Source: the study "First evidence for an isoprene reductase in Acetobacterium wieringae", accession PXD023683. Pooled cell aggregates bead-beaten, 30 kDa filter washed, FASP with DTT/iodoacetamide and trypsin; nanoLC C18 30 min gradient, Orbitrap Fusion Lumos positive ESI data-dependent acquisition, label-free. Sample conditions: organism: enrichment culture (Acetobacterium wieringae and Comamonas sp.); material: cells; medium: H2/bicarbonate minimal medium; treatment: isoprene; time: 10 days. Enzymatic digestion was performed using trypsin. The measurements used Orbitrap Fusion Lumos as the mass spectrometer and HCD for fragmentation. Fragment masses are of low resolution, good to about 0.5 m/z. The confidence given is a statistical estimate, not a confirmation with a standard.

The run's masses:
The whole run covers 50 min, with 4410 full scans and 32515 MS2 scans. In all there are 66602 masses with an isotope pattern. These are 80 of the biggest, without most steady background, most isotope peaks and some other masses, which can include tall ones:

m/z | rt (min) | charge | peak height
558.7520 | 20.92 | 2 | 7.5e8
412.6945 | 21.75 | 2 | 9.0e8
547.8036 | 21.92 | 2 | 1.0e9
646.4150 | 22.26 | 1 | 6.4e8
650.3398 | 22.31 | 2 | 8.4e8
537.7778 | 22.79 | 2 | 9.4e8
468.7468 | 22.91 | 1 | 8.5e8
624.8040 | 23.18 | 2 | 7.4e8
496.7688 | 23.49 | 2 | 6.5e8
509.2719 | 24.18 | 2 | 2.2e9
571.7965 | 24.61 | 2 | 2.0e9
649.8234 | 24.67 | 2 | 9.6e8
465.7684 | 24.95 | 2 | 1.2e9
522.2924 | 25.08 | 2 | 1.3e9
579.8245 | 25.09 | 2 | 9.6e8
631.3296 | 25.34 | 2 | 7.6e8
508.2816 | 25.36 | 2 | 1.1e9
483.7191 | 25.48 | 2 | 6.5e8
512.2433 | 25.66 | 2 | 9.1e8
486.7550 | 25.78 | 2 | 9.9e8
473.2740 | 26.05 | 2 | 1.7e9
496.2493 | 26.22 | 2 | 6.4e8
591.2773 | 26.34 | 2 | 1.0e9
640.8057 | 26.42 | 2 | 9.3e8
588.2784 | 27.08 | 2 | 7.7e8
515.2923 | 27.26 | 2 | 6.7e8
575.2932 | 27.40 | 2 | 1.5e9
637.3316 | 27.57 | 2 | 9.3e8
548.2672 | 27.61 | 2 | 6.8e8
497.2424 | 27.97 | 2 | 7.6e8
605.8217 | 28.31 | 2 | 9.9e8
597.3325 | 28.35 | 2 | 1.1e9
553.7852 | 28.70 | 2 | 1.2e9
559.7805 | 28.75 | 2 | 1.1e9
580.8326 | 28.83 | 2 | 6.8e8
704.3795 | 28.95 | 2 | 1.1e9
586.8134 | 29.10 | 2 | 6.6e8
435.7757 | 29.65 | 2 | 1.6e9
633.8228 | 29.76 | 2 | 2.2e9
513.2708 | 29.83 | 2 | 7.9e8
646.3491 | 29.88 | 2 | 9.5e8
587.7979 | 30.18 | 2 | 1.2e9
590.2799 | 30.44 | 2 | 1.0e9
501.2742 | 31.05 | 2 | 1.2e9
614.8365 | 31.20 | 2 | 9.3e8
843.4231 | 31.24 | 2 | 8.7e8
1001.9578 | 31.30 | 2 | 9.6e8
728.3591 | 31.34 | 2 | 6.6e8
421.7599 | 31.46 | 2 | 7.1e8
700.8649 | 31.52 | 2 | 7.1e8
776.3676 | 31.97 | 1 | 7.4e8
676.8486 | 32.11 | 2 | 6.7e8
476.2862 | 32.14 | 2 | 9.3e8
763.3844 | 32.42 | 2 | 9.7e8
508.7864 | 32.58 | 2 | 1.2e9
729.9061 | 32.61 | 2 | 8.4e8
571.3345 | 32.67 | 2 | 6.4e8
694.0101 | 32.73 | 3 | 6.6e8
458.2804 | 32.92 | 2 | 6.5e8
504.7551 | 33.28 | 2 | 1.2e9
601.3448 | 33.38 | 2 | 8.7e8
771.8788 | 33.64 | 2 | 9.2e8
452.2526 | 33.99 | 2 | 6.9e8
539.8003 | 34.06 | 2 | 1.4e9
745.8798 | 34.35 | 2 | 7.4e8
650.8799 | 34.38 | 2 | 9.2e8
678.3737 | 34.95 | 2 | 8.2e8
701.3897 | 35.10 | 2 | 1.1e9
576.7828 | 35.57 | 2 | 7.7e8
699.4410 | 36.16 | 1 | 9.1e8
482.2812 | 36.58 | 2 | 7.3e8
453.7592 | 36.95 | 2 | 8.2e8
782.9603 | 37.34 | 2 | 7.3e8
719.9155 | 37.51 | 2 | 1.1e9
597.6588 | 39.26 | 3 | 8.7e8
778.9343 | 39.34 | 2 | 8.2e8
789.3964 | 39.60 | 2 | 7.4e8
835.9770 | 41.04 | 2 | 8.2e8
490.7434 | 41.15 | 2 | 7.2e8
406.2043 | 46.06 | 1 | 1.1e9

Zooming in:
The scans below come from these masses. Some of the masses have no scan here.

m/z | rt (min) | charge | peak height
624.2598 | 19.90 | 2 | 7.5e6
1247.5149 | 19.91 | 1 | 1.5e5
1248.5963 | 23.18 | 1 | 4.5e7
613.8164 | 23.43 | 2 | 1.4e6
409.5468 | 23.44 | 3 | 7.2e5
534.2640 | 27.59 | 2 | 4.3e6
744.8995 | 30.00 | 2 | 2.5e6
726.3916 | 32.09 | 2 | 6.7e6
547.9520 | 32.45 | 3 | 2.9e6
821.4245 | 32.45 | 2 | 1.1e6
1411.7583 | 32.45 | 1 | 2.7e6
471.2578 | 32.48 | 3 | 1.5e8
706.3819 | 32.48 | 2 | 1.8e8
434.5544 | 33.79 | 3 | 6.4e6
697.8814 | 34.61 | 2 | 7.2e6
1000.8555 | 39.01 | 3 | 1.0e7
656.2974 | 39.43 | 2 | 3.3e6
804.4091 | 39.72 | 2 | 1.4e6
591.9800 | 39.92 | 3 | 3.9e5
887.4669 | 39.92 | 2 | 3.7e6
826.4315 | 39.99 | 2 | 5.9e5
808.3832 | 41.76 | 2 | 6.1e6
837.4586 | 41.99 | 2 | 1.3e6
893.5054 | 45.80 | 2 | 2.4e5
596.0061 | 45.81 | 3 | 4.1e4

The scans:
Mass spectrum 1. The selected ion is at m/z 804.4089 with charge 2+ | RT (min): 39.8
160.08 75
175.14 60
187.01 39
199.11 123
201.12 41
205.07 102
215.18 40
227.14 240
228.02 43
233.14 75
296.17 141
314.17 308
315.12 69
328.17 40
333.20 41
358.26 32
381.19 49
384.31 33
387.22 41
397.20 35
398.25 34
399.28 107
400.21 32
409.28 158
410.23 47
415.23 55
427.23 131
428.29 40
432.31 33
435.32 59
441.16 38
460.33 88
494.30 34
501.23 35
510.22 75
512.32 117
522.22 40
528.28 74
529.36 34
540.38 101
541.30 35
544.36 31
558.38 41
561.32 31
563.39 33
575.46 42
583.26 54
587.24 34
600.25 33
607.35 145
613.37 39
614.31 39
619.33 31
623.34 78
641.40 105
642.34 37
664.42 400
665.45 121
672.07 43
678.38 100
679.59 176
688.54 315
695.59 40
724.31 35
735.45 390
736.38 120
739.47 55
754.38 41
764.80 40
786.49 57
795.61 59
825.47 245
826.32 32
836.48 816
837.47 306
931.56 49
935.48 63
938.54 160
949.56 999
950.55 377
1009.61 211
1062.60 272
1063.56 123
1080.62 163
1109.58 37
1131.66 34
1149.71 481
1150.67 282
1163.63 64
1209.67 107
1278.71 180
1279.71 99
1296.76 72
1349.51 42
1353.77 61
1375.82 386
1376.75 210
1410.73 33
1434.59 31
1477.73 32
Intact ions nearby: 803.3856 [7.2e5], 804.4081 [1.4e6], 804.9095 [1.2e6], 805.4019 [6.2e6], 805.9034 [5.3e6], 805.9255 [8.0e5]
Explained peaks: 175.14: y(1) +R, 460.33: y(4) +GVE, 607.35: y(5) +F, 664.42: y(6) +G, 735.45: y(7) +A, 836.48: y(8) +T, 949.56: y(9) +L, 1062.60: y(10) +I, 1149.71: y(11) +S, 575.46: y(11)^2, 1278.71: y(12) +E, 1375.82: y(13) +P, 688.54: y(13)^2, 233.14: b(2) +MT, 931.56: y(9)-H2O, 1131.66: y(11)-H2O, 679.59: y(13)-H2O^2, 215.18: b(2)-H2O, 441.16: b(4)-H2O, 528.28: b(5)-H2O, 641.40: b(6)-H2O, 754.38: b(7)-H2O, 205.07: a(2), 529.36: b(5)-H2O isotope, 665.45: y(6) isotope, 736.38: y(7) isotope, 837.47: y(8) isotope, 950.55: y(9) isotope, 1063.56: y(10) isotope, 1150.67: y(11) isotope, 1279.71: y(12) isotope, 1376.75: y(13) isotope
Putative IDs:
  MTPESILTAGFGVER (99%)

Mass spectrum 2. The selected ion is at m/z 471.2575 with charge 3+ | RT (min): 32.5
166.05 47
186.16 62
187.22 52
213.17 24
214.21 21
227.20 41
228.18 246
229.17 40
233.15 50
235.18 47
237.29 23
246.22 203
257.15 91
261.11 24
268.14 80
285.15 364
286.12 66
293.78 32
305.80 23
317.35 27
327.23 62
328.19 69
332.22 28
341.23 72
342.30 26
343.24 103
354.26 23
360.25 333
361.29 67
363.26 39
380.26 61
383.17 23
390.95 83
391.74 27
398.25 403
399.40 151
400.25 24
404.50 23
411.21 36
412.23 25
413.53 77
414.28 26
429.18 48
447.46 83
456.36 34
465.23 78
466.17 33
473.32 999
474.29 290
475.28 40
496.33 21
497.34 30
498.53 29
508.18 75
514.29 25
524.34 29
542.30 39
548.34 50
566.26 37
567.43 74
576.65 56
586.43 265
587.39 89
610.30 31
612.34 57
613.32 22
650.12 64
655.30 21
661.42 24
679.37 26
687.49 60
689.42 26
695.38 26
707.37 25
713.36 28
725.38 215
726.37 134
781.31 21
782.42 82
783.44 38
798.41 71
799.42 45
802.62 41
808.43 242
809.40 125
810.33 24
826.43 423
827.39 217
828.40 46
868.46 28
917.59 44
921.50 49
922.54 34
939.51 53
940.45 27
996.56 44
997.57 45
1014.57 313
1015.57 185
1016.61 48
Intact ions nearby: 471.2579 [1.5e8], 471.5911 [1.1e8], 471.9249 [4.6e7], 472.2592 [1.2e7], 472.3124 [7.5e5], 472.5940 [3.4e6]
Explained peaks: 246.22: y(2) +VK, 360.25: y(3) +N, 473.32: y(4) +I, 586.43: y(5) +I, 687.49: y(6) +T, 917.59: y(8) +DD, 1014.57: y(9) +P, 261.11: b(2) +LF, 398.25: b(3) +H, 610.30: b(5) +PD, 725.38: b(6) +D, 826.43: b(7) +T, 939.51: b(8) +I, 228.18: y(2)-H2O, 343.24: y(3)-NH3, 380.26: b(3)-H2O, 808.43: b(7)-H2O, 233.15: a(2), 361.29: y(3) isotope, 399.40: b(3) isotope, 474.29: y(4) isotope, 587.39: y(5) isotope, 809.40: b(7)-H2O isotope, 827.39: b(7) isotope, 940.45: b(8) isotope, 1015.57: y(9) isotope
Putative IDs:
  LFHPDDTIINVK (99%)

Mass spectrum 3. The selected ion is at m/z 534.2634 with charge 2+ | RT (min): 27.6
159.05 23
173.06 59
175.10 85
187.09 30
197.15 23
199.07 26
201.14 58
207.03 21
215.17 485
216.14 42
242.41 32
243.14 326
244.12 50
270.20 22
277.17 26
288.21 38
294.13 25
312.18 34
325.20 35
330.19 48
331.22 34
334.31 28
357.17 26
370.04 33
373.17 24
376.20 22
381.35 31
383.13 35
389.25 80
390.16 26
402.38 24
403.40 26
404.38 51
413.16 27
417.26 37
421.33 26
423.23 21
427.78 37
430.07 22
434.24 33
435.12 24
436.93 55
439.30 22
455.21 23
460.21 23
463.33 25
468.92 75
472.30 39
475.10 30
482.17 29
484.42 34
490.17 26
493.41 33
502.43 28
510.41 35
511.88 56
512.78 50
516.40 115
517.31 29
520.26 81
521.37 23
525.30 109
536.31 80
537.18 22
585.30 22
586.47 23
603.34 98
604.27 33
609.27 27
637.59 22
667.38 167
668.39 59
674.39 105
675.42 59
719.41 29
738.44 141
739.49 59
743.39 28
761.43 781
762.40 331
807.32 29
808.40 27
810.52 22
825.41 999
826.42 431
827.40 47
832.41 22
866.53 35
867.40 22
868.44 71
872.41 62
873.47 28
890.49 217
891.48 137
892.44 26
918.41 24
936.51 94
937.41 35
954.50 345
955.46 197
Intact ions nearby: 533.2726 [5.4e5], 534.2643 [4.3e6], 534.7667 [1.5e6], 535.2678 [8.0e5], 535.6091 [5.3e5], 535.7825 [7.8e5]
Explained peaks: 175.10: y(1) +R, 288.21: y(2) +I, 389.25: y(3) +T, 520.26: y(4) +M, 667.38: y(5) +M[+15.9949], 738.44: y(6) +A, 825.41: y(7) +S, 954.50: y(8) +E, 243.14: b(2) +IE, 330.19: b(3) +S, 270.20: y(2)-H2O, 936.51: y(8)-H2O, 312.18: b(3)-H2O, 215.17: a(2), 525.30: precursor-H2O^2, 390.16: y(3) isotope, 521.37: y(4) isotope, 668.39: y(5) isotope, 739.49: y(6) isotope, 826.42: y(7) isotope, 955.46: y(8) isotope
Putative IDs:
  IESAM[+15.9949]MTIR (65%)
  IESAMM[+15.9949]TIR (30%)
These differ only in where the modification sits.

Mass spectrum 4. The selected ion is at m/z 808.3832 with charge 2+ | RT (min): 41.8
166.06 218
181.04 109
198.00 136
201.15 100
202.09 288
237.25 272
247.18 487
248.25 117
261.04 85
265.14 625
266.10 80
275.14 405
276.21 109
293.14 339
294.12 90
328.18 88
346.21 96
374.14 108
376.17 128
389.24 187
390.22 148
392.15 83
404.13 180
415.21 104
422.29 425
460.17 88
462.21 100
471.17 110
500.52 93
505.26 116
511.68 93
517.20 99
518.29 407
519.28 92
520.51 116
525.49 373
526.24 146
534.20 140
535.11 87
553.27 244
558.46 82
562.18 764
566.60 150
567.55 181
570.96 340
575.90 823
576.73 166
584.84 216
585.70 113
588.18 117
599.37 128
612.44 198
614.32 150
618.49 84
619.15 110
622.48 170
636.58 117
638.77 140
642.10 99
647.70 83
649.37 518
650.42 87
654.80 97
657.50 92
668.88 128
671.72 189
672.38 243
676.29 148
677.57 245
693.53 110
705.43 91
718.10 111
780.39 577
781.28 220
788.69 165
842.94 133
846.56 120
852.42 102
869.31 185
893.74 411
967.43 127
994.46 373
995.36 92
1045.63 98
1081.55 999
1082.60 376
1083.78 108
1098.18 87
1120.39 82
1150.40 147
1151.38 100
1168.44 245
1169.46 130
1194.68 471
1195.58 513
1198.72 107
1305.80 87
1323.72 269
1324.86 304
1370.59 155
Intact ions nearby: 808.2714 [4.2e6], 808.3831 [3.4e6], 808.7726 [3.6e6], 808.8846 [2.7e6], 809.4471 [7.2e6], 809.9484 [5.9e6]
Explained peaks: 276.21: y(2) +EK, 389.24: y(3) +L, 518.29: y(4) +E, 649.37: y(5) +M, 780.39: y(6) +M, 994.46: y(8) +TL, 1081.55: y(9) +S, 1194.68: y(10) +I, 1323.72: y(11) +E, 293.14: b(2) +EY, 422.29: b(3) +E, 967.43: b(8), 275.14: b(2)-H2O, 404.13: b(3)-H2O, 517.20: b(4)-H2O, 705.43: b(6)-H2O, 265.14: a(2), 519.28: y(4) isotope, 650.42: y(5) isotope, 781.28: y(6) isotope, 995.36: y(8) isotope, 1082.60: y(9) isotope
Putative IDs:
  EYEISTLMMELEK (99%)

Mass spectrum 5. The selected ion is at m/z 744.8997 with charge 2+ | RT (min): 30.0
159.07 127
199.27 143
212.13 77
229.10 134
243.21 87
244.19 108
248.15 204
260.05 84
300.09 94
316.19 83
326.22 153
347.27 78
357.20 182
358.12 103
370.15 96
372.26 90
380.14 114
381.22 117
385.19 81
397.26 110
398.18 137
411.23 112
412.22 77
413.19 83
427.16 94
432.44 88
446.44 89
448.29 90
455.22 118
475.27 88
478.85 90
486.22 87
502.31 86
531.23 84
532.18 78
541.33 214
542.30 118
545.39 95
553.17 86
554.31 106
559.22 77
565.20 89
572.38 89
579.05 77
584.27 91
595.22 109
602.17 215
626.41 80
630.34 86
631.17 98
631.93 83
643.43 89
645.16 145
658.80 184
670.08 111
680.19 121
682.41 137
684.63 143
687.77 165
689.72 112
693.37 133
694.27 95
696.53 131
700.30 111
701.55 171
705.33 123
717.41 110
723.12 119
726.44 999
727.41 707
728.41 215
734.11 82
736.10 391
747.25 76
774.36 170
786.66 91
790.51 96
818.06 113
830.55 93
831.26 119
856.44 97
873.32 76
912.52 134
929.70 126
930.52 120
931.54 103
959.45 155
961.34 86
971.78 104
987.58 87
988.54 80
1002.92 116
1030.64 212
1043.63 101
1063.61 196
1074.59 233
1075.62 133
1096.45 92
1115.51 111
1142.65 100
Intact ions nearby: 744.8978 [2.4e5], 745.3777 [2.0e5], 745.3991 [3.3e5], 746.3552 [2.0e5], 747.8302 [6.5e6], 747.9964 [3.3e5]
Explained peaks: 248.15: y(2) +TK, 347.27: y(3) +V, 446.44: y(4) +V, 559.22: y(5) +I, 987.58: y(9), 1074.59: y(10) +S, 502.31: b(5), 831.26: b(8) +DVD, 1043.63: b(10) +VI, 1142.65: b(11) +V, 397.26: b(4)-H2O, 398.18: b(4)-NH3, 736.10: precursor-H2O^2, 1075.62: y(10) isotope
Putative IDs:
  N[+0.9840]GNKSDVDVIVVTK (75%)
  NGN[+0.9840]KSDVDVIVVTK (15%)
These differ only in where the modification sits.

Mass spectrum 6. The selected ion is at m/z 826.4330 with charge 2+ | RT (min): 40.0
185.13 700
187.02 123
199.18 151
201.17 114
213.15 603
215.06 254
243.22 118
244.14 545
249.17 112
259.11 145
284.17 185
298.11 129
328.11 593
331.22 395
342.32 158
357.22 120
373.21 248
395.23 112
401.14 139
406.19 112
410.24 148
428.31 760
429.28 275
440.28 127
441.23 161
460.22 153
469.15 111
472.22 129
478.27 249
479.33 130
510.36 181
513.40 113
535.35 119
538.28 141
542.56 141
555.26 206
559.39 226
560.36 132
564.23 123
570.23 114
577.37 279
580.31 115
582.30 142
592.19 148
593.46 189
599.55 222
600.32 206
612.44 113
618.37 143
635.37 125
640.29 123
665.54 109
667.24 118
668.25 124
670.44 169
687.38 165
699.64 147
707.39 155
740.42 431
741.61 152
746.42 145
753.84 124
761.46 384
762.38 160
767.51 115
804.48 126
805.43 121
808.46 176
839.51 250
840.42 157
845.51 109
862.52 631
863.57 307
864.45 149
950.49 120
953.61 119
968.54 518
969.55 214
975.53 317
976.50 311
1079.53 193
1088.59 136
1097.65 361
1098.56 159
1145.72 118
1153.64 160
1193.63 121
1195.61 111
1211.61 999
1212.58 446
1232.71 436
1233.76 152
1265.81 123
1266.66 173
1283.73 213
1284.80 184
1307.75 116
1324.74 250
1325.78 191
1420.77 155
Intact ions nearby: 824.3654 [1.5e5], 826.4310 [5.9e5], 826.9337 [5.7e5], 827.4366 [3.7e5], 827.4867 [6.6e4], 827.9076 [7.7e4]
Explained peaks: 244.14: y(2) +PK, 331.22: y(3) +S, 478.27: y(4) +F, 577.37: y(5) +V, 740.42: y(6) +Y, 839.51: y(7) +V, 968.54: y(8) +E, 1097.65: y(9) +E, 1211.61: y(10) +N, 1324.74: y(11) +L, 215.06: b(2) +VD, 328.11: b(3) +L, 441.23: b(4) +L, 555.26: b(5) +N, 950.49: y(8)-H2O, 1079.53: y(9)-H2O, 1193.63: y(10)-H2O, 1420.77: y(12)-NH3, 538.28: b(5)-NH3, 741.61: y(6) isotope, 840.42: y(7) isotope, 969.55: y(8) isotope, 1098.56: y(9) isotope, 1212.58: y(10) isotope, 1325.78: y(11) isotope
Putative IDs:
  VDLLNEEVYVFSPK (99%)

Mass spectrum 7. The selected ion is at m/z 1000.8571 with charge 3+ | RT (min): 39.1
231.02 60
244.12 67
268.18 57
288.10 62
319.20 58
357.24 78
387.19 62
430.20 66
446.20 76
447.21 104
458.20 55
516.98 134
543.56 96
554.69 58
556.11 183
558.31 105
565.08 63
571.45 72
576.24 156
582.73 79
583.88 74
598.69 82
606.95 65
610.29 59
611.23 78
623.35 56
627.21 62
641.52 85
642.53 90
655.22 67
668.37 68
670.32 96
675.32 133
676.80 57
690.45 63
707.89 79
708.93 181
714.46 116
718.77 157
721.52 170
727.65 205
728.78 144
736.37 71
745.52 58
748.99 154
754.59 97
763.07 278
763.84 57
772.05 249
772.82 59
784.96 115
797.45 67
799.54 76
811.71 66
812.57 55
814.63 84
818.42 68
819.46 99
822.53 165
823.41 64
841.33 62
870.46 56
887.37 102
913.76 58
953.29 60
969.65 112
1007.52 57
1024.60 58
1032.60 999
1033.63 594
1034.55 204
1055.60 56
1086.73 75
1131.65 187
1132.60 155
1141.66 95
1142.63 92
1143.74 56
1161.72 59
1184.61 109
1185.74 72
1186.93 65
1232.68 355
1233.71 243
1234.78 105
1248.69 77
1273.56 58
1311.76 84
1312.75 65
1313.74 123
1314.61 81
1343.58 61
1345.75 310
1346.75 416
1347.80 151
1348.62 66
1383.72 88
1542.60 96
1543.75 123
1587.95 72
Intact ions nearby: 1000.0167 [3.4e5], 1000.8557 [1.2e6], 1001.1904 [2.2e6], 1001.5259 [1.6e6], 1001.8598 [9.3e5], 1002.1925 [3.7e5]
Explained peaks: 319.20: y(3) +GDK, 447.21: y(4) +Q, 576.24: y(5) +E, 675.32: y(6) +V, 822.53: y(7) +F, 1032.60: y(9) +PL, 516.98: y(9)^2, 1131.65: y(10) +V, 1232.68: y(11) +T, 1345.75: y(12) +I, 446.20: b(5), 543.56: b(12)^2, 1184.61: b(13) +V, 1313.74: b(14) +E, 707.89: b(15)^2 +T, 736.37: b(16)^2 +G, 244.12: y(2)-H2O, 430.20: y(4)-NH3, 558.31: y(5)-H2O, 784.96: y(15)-H2O^2, 670.32: b(8)-H2O, 763.07: b(17)-H2O^2, 819.46: b(18)-H2O^2, 1024.60: b(22)-H2O^2, 772.05: b(17)^2 or y(22)^3, 823.41: y(7) isotope, 1132.60: y(10) isotope, 1185.74: b(13) isotope, 1233.71: y(11) isotope, 1314.61: b(14) isotope
Putative IDs:
  GDTATGANKPATVETGAIITVPLFVEQGDK (98%)

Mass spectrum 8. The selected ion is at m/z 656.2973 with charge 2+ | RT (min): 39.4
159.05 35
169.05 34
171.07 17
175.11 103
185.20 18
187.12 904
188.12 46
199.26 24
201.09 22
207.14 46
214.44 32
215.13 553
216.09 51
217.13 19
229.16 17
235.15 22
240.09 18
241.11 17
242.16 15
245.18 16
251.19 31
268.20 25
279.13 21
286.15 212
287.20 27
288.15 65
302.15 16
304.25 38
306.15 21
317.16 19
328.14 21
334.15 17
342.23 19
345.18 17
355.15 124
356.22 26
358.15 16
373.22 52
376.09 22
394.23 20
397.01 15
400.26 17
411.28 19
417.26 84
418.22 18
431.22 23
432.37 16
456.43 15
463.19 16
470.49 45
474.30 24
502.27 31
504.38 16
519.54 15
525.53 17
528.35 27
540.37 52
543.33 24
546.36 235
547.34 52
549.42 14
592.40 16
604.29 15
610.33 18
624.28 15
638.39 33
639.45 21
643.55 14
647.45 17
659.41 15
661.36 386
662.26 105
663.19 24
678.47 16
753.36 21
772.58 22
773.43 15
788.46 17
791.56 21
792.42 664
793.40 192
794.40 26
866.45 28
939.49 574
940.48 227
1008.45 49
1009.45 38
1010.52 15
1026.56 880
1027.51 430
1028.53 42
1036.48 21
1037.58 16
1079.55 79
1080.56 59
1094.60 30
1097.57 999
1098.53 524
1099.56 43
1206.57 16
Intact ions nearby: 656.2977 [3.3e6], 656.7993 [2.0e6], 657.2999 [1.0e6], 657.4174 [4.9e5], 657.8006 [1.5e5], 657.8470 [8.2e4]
Explained peaks: 175.11: y(1) +R, 304.25: y(2) +E, 417.26: y(3) +L, 546.36: y(4) +E, 661.36: y(5) +D, 792.42: y(6) +M, 939.49: y(7) +F, 1026.56: y(8) +S, 1097.57: y(9) +A, 215.13: b(2) +DV, 286.15: b(3) +A, 373.22: b(4) +S, 528.35: y(4)-H2O, 1079.55: y(9)-H2O, 268.20: b(3)-H2O, 355.15: b(4)-H2O, 502.27: b(5)-H2O, 187.12: a(2), 418.22: y(3) isotope, 547.34: y(4) isotope, 662.26: y(5) isotope, 793.40: y(6) isotope, 940.48: y(7) isotope, 1027.51: y(8) isotope, 1098.53: y(9) isotope
Putative IDs:
  DVASFMDELER (99%)

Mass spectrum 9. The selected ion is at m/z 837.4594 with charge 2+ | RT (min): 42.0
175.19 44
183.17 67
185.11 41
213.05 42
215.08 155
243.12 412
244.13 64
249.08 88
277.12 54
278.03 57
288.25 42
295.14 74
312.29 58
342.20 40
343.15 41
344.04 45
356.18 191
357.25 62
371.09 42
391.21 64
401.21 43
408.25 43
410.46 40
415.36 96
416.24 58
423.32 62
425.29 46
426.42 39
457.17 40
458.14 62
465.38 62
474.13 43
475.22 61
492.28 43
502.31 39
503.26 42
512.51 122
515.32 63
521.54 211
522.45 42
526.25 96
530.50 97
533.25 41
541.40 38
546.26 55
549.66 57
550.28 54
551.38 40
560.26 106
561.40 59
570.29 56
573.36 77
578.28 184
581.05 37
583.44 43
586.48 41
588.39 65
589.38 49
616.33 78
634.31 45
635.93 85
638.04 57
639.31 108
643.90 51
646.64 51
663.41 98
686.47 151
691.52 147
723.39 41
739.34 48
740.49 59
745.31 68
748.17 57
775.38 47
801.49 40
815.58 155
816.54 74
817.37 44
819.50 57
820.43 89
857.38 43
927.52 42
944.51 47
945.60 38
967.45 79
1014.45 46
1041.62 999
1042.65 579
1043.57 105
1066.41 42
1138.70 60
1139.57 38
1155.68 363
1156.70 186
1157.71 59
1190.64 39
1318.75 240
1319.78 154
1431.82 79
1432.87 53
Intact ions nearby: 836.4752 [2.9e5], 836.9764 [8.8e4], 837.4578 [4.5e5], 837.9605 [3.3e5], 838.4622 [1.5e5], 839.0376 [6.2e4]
Explained peaks: 175.19: y(1) +R, 288.25: y(2) +I, 401.21: y(3) +I, 502.31: y(4) +T, 573.36: y(5) +A, 686.47: y(6) +L, 815.58: y(7) +E, 408.25: y(7)^2, 944.51: y(8) +E, 1041.62: y(9) +P, 521.54: y(9)^2, 1155.68: y(10) +N, 578.28: y(10)^2, 1318.75: y(11) +Y, 1431.82: y(12) +L, 243.12: b(2) +LE, 356.18: b(3) +L, 927.52: y(8)-NH3, 512.51: y(9)-H2O^2, 1138.70: y(10)-NH3, 616.33: b(5)-NH3, 215.08: a(2), 357.25: b(3) isotope, 816.54: y(7) isotope, 1042.65: y(9) isotope, 1139.57: y(10)-NH3 isotope, 1156.70: y(10) isotope, 1319.78: y(11) isotope, 1432.87: y(12) isotope
Putative IDs:
  LELYNPEELATIIR (99%)

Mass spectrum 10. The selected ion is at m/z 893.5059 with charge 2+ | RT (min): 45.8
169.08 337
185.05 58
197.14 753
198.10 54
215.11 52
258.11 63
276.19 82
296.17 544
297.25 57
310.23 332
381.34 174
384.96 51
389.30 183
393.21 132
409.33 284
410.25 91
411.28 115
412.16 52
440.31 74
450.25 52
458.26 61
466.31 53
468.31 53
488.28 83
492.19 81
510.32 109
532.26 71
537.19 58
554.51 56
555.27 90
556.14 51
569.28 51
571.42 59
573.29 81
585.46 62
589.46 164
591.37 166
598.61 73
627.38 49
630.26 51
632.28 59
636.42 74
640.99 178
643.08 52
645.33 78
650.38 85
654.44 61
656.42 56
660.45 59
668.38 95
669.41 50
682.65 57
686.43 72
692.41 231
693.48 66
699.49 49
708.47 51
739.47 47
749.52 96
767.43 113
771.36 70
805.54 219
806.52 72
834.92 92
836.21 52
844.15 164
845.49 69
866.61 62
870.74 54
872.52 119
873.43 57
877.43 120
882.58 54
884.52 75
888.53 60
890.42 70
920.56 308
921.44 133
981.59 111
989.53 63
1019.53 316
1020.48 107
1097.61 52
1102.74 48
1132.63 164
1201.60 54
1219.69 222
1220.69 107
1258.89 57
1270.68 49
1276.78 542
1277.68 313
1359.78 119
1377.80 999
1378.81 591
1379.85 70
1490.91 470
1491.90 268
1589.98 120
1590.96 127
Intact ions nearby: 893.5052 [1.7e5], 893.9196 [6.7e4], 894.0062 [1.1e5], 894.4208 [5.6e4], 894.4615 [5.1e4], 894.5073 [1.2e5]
Explained peaks: 276.19: y(2) +EK, 389.30: y(3) +L, 488.28: y(4) +V, 591.37: y(5) +C, 692.41: y(6) +T, 805.54: y(7) +L, 920.56: y(8) +D, 1019.53: y(9) +V, 1132.63: y(10) +L, 1219.69: y(11) +S, 1276.78: y(12) +G, 1377.80: y(13) +T, 1490.91: y(14) +I, 1589.98: y(15) +V, 844.15: y(16)^2 +P, 197.14: b(2) +VP, 296.17: b(3) +V, 409.33: b(4) +I, 654.44: b(7) +TGS, 767.43: b(8) +L, 866.61: b(9) +V, 981.59: b(10) +D, 258.11: y(2)-H2O, 573.29: y(5)-H2O, 1201.60: y(11)-H2O, 1359.78: y(13)-H2O, 636.42: b(7)-H2O, 749.52: b(8)-H2O, 169.08: a(2), 381.34: a(4), 739.47: a(8), 510.32: b(5) or y(9)^2, 884.52: precursor-H2O^2, 410.25: b(4) isotope, 693.48: y(6) isotope, 806.52: y(7) isotope, 921.44: y(8) isotope, 1020.48: y(9) isotope, 1220.69: y(11) isotope, 1277.68: y(12) isotope, 1378.81: y(13) isotope, 1491.90: y(14) isotope, 1590.96: y(15) isotope
Putative IDs:
  VPVITGSLVDLTCVLEK (99%)

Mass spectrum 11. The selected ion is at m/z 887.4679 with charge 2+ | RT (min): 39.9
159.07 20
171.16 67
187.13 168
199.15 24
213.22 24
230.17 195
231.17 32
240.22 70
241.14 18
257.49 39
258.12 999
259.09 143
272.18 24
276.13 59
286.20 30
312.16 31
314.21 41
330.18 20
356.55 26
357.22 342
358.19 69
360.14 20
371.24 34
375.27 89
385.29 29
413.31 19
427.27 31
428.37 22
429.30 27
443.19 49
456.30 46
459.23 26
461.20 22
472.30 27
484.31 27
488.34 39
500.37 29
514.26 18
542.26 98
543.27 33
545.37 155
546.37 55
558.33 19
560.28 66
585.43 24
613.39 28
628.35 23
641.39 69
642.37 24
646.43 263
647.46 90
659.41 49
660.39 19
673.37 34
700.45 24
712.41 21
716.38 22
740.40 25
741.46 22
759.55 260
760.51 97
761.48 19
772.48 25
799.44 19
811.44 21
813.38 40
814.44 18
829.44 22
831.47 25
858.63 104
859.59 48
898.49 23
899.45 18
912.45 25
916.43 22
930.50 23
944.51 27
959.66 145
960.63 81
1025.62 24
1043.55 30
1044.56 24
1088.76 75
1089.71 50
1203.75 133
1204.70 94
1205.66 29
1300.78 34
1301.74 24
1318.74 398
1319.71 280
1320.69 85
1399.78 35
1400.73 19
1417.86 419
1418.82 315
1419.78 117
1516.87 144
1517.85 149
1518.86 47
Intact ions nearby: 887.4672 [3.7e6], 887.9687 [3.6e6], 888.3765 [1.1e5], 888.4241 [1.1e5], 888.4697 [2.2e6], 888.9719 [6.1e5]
Explained peaks: 276.13: y(2) +EK, 375.27: y(3) +V, 488.34: y(4) +L, 545.37: y(5) +G, 646.43: y(6) +T, 759.55: y(7) +I, 858.63: y(8) +V, 959.66: y(9) +T, 1088.76: y(10) +E, 1203.75: y(11) +D, 1318.74: y(12) +D, 1417.86: y(13) +V, 1516.87: y(14) +V, 258.12: b(2) +AW, 357.22: b(3) +V, 456.30: b(4) +V, 916.43: b(8), 628.35: y(6)-H2O, 1300.78: y(12)-H2O, 240.22: b(2)-H2O, 898.49: b(8)-H2O, 230.17: a(2), 159.07: immonium W, 546.37: y(5) isotope, 647.46: y(6) isotope, 760.51: y(7) isotope, 859.59: y(8) isotope, 960.63: y(9) isotope, 1089.71: y(10) isotope, 1204.70: y(11) isotope, 1319.71: y(12) isotope, 1418.82: y(13) isotope, 1517.85: y(14) isotope
Putative IDs:
  AWVVDDETVITGLVEK (99%)

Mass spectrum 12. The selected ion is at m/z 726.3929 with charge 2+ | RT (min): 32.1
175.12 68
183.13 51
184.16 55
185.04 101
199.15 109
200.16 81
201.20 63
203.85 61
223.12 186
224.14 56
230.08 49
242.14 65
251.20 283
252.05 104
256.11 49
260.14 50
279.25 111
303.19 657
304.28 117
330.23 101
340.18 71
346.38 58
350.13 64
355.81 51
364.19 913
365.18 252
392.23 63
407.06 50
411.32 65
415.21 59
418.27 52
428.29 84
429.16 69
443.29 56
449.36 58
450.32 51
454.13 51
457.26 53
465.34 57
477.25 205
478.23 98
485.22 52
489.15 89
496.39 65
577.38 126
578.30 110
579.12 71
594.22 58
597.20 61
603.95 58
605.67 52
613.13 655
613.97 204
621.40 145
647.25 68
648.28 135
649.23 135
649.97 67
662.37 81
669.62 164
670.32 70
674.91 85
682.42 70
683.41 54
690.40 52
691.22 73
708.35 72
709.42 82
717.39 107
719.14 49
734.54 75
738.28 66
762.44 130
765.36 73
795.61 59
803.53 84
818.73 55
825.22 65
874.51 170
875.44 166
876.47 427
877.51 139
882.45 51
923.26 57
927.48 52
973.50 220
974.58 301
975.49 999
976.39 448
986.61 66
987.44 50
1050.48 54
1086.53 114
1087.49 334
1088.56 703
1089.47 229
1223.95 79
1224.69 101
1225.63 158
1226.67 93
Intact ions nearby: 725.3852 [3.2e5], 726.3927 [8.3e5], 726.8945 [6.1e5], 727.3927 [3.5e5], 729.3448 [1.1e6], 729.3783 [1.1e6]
Explained peaks: 175.12: y(1) +R, 303.19: y(2) +Q, 418.27: y(3) +D, 489.15: y(4) +A, 649.23: y(5) +C[+57.0215], 762.44: y(6) +L, 876.47: y(7) +N, 975.49: y(8) +V, 1088.56: y(9) +I, 1225.63: y(10) +H, 613.13: y(10)^2, 364.19: b(3) +ILH, 477.25: b(4) +I, 690.40: b(6) +VN, 803.53: b(7) +L, 346.38: b(3)-H2O, 199.15: a(2), 449.36: a(4), 717.39: precursor-H2O^2, 365.18: b(3) isotope, 877.51: y(7) isotope, 976.39: y(8) isotope, 1089.47: y(9) isotope, 1226.67: y(10) isotope
Putative IDs:
  ILHIVNLC[+57.0215]ADQR (99%)

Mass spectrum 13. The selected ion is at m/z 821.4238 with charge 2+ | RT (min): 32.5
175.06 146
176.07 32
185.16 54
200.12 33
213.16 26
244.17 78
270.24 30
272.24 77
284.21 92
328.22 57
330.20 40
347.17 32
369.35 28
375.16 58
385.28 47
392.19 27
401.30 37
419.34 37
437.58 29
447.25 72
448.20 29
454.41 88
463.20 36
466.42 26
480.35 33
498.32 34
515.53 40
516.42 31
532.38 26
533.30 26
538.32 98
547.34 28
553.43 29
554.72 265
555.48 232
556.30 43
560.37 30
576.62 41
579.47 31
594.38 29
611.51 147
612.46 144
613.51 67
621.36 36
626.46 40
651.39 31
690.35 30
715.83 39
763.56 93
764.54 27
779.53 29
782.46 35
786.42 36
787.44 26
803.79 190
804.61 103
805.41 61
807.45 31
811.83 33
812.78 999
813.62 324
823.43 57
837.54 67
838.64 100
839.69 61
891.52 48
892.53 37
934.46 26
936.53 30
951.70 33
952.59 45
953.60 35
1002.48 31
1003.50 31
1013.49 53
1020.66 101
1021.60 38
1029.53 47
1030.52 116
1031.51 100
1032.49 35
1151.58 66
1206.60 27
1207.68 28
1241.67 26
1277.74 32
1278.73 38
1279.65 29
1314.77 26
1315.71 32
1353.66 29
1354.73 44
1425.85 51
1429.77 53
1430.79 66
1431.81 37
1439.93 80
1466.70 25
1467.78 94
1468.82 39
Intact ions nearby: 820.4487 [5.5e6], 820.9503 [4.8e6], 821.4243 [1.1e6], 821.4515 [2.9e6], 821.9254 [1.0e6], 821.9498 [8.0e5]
Explained peaks: 175.06: y(1) +R, 272.24: y(2) +P, 385.28: y(3) +L, 498.32: y(4) +L, 626.46: y(5) +Q, 763.56: y(6) +H, 891.52: y(7) +Q, 1020.66: y(8) +E, 1151.58: y(9) +M, 1314.77: y(10) +Y, 1429.77: y(11) +D, 213.16: b(2) +VI, 328.22: b(3) +D, 1467.78: b(12), 480.35: y(4)-H2O, 1353.66: b(11)-NH3, 185.16: a(2), 594.38: a(5), 812.78: precursor-H2O^2, 764.54: y(6) isotope, 1021.60: y(8) isotope, 1468.82: b(12) isotope
Putative IDs:
  VIDYMEQHQLLPR (99%)

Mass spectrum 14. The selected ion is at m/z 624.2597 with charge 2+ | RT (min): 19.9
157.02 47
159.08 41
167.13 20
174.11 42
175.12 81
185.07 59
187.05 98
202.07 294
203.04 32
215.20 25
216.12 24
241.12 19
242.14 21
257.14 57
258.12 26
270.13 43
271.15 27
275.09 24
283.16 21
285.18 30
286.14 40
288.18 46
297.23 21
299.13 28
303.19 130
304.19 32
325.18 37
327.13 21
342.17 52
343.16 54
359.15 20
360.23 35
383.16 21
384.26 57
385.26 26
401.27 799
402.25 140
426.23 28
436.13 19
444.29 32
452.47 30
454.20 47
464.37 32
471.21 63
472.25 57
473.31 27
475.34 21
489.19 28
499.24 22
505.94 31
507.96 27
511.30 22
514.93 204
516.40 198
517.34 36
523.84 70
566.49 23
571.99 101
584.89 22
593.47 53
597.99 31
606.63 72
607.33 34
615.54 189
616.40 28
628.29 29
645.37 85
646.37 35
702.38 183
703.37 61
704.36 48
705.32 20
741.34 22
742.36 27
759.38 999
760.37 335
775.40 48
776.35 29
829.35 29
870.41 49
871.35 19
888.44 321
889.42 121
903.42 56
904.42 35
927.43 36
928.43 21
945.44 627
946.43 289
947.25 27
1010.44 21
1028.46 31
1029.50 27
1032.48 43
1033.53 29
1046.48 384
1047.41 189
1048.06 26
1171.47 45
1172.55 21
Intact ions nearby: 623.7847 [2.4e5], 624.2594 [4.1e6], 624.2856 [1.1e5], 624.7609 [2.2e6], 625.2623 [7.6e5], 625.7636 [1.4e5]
Explained peaks: 175.12: y(1) +R, 304.19: y(2) +E, 401.27: y(3) +P, 516.40: y(4) +D, 645.37: y(5) +E, 702.38: y(6) +G, 759.38: y(7) +G, 888.44: y(8) +E, 945.44: y(9) +G, 1046.48: y(10) +T, 202.07: b(2) +SN, 303.19: b(3) +T, 360.23: b(4) +G, 489.19: b(5) +E, 384.26: y(3)-NH3, 499.24: y(4)-NH3, 628.29: y(5)-NH3, 741.34: y(7)-H2O, 742.36: y(7)-NH3, 870.41: y(8)-H2O, 1028.46: y(10)-H2O, 514.93: y(10)-H2O^2, 571.99: y(11)-H2O^2, 185.07: b(2)-NH3, 285.18: b(3)-H2O, 342.17: b(4)-H2O, 343.16: b(4)-NH3, 471.21: b(5)-H2O, 829.35: b(9)-H2O, 174.11: a(2), 275.09: a(3), 615.54: precursor-H2O^2, 402.25: y(3) isotope, 517.34: y(4) isotope, 646.37: y(5) isotope, 703.37: y(6) isotope, 760.37: y(7) isotope, 889.42: y(8) isotope, 946.43: y(9) isotope, 1047.41: y(10) isotope
Putative IDs:
  SNTGEGGEDPER (99%)

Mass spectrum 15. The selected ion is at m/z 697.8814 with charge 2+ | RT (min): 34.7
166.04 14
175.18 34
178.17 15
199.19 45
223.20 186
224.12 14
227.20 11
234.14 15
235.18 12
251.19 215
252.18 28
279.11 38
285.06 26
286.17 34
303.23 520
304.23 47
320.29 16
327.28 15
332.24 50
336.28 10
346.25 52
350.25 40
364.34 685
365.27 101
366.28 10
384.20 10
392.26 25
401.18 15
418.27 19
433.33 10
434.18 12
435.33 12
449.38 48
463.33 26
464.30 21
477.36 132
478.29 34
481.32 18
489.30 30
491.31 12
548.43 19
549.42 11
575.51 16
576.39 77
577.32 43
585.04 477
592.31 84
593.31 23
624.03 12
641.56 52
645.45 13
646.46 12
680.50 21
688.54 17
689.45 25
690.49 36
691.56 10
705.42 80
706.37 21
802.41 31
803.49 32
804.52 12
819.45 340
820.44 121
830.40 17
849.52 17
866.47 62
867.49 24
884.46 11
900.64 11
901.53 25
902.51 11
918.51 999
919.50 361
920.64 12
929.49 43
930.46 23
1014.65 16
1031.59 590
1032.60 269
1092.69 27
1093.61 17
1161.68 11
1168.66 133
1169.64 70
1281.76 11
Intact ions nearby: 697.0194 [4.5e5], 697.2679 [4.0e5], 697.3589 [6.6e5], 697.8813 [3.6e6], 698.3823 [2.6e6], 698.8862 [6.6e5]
Compared with scan 12, the neutral mass is about 57.02 Da lighter. Recurring here: that scan's b(3), b(4), b(6), b(7), y(1), y(2) and y(4). Shifted by that mass: scan 12's y(5) to 592.31, y(6) to 705.42, y(7) to 819.45, y(8) to 918.51, y(9) to 1031.59.
Explained peaks: 175.18: y(1) +R, 303.23: y(2) +Q, 489.30: y(4) +AD, 592.31: y(5) +C, 705.42: y(6) +L, 819.45: y(7) +N, 918.51: y(8) +V, 1031.59: y(9) +I, 1168.66: y(10) +H, 585.04: y(10)^2, 641.56: y(11)^2 +L, 364.34: b(3) +ILH, 477.36: b(4) +I, 576.39: b(5) +V, 690.49: b(6) +N, 803.49: b(7) +L, 1092.69: b(10) +CAD, 286.17: y(2)-NH3, 802.41: y(7)-NH3, 901.53: y(8)-NH3, 346.25: b(3)-H2O, 199.19: a(2), 449.38: a(4), 365.27: b(3) isotope, 478.29: b(4) isotope, 593.31: y(5) isotope, 691.56: b(6) isotope, 706.37: y(6) isotope, 804.52: b(7) isotope, 820.44: y(7) isotope, 902.51: y(8)-NH3 isotope, 919.50: y(8) isotope, 1032.60: y(9) isotope, 1093.61: b(10) isotope, 1169.64: y(10) isotope
Putative IDs:
  ILHIVNLCADQR (99%)

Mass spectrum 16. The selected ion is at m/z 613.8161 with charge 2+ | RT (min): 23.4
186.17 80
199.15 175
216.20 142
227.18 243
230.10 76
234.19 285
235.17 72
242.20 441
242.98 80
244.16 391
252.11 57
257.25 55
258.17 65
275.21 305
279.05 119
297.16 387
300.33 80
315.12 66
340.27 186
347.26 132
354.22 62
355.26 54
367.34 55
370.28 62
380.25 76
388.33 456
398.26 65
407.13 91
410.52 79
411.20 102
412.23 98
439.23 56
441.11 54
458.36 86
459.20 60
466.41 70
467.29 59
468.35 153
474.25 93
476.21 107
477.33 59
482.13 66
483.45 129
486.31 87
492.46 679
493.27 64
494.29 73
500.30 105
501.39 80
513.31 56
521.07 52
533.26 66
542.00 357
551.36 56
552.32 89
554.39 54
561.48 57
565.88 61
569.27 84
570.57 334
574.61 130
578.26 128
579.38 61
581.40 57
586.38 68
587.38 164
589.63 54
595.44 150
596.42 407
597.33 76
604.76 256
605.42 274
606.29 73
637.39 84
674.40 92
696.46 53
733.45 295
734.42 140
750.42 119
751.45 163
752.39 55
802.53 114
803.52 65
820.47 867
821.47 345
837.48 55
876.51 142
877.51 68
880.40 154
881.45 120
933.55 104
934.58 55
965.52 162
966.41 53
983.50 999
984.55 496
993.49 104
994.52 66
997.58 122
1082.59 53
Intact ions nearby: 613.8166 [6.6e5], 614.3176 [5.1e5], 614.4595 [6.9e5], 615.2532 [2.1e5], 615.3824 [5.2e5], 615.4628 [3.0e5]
Explained peaks: 234.19: y(2) +SK, 347.26: y(3) +L, 733.45: y(6) +KEE, 820.47: y(7) +S, 983.50: y(8) +Y, 492.46: y(8)^2, 1082.59: y(9) +V, 542.00: y(9)^2, 570.57: y(10)^2 +G, 244.16: b(3) +SGV, 407.13: b(4) +Y, 494.29: b(5) +S, 751.45: b(7) +KE, 880.40: b(8) +E, 993.49: b(9) +L, 587.38: y(5)-H2O, 216.20: a(3) or y(2)-H2O, 476.21: y(4) or b(5)-H2O, 965.52: y(8)-H2O or a(9), 604.76: precursor-H2O^2, 734.42: y(6) isotope, 752.39: b(7) isotope, 821.47: y(7) isotope, 984.55: y(8) isotope, 994.52: b(9) isotope
Putative IDs:
  SGVYSKEELSK (99%)

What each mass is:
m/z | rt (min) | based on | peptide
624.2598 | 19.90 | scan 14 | SNTGEGGEDPER
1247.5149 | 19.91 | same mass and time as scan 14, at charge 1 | SNTGEGGEDPER
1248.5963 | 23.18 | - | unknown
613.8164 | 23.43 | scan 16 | SGVYSKEELSK
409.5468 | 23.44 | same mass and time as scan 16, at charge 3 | SGVYSKEELSK
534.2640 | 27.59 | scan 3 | IESAM[+15.9949]MTIR (site uncertain)
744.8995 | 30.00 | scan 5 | N[+0.9840]GNKSDVDVIVVTK (site uncertain)
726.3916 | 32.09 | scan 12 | ILHIVNLC[+57.0215]ADQR
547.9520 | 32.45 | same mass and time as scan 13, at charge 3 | VIDYMEQHQLLPR
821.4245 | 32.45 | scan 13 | VIDYMEQHQLLPR
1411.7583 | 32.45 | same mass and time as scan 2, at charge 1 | LFHPDDTIINVK
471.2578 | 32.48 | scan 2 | LFHPDDTIINVK
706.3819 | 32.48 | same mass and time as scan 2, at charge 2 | LFHPDDTIINVK
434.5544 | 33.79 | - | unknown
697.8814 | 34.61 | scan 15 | ILHIVNLCADQR
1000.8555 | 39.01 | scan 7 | GDTATGANKPATVETGAIITVPLFVEQGDK
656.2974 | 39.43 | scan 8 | DVASFMDELER
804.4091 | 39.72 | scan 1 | MTPESILTAGFGVER
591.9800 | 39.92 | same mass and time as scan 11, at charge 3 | AWVVDDETVITGLVEK
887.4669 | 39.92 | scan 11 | AWVVDDETVITGLVEK
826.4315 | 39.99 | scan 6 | VDLLNEEVYVFSPK
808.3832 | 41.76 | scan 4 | EYEISTLMMELEK
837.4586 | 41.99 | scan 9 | LELYNPEELATIIR
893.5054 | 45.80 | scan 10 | VPVITGSLVDLTCVLEK
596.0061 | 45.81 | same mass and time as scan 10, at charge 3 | VPVITGSLVDLTCVLEK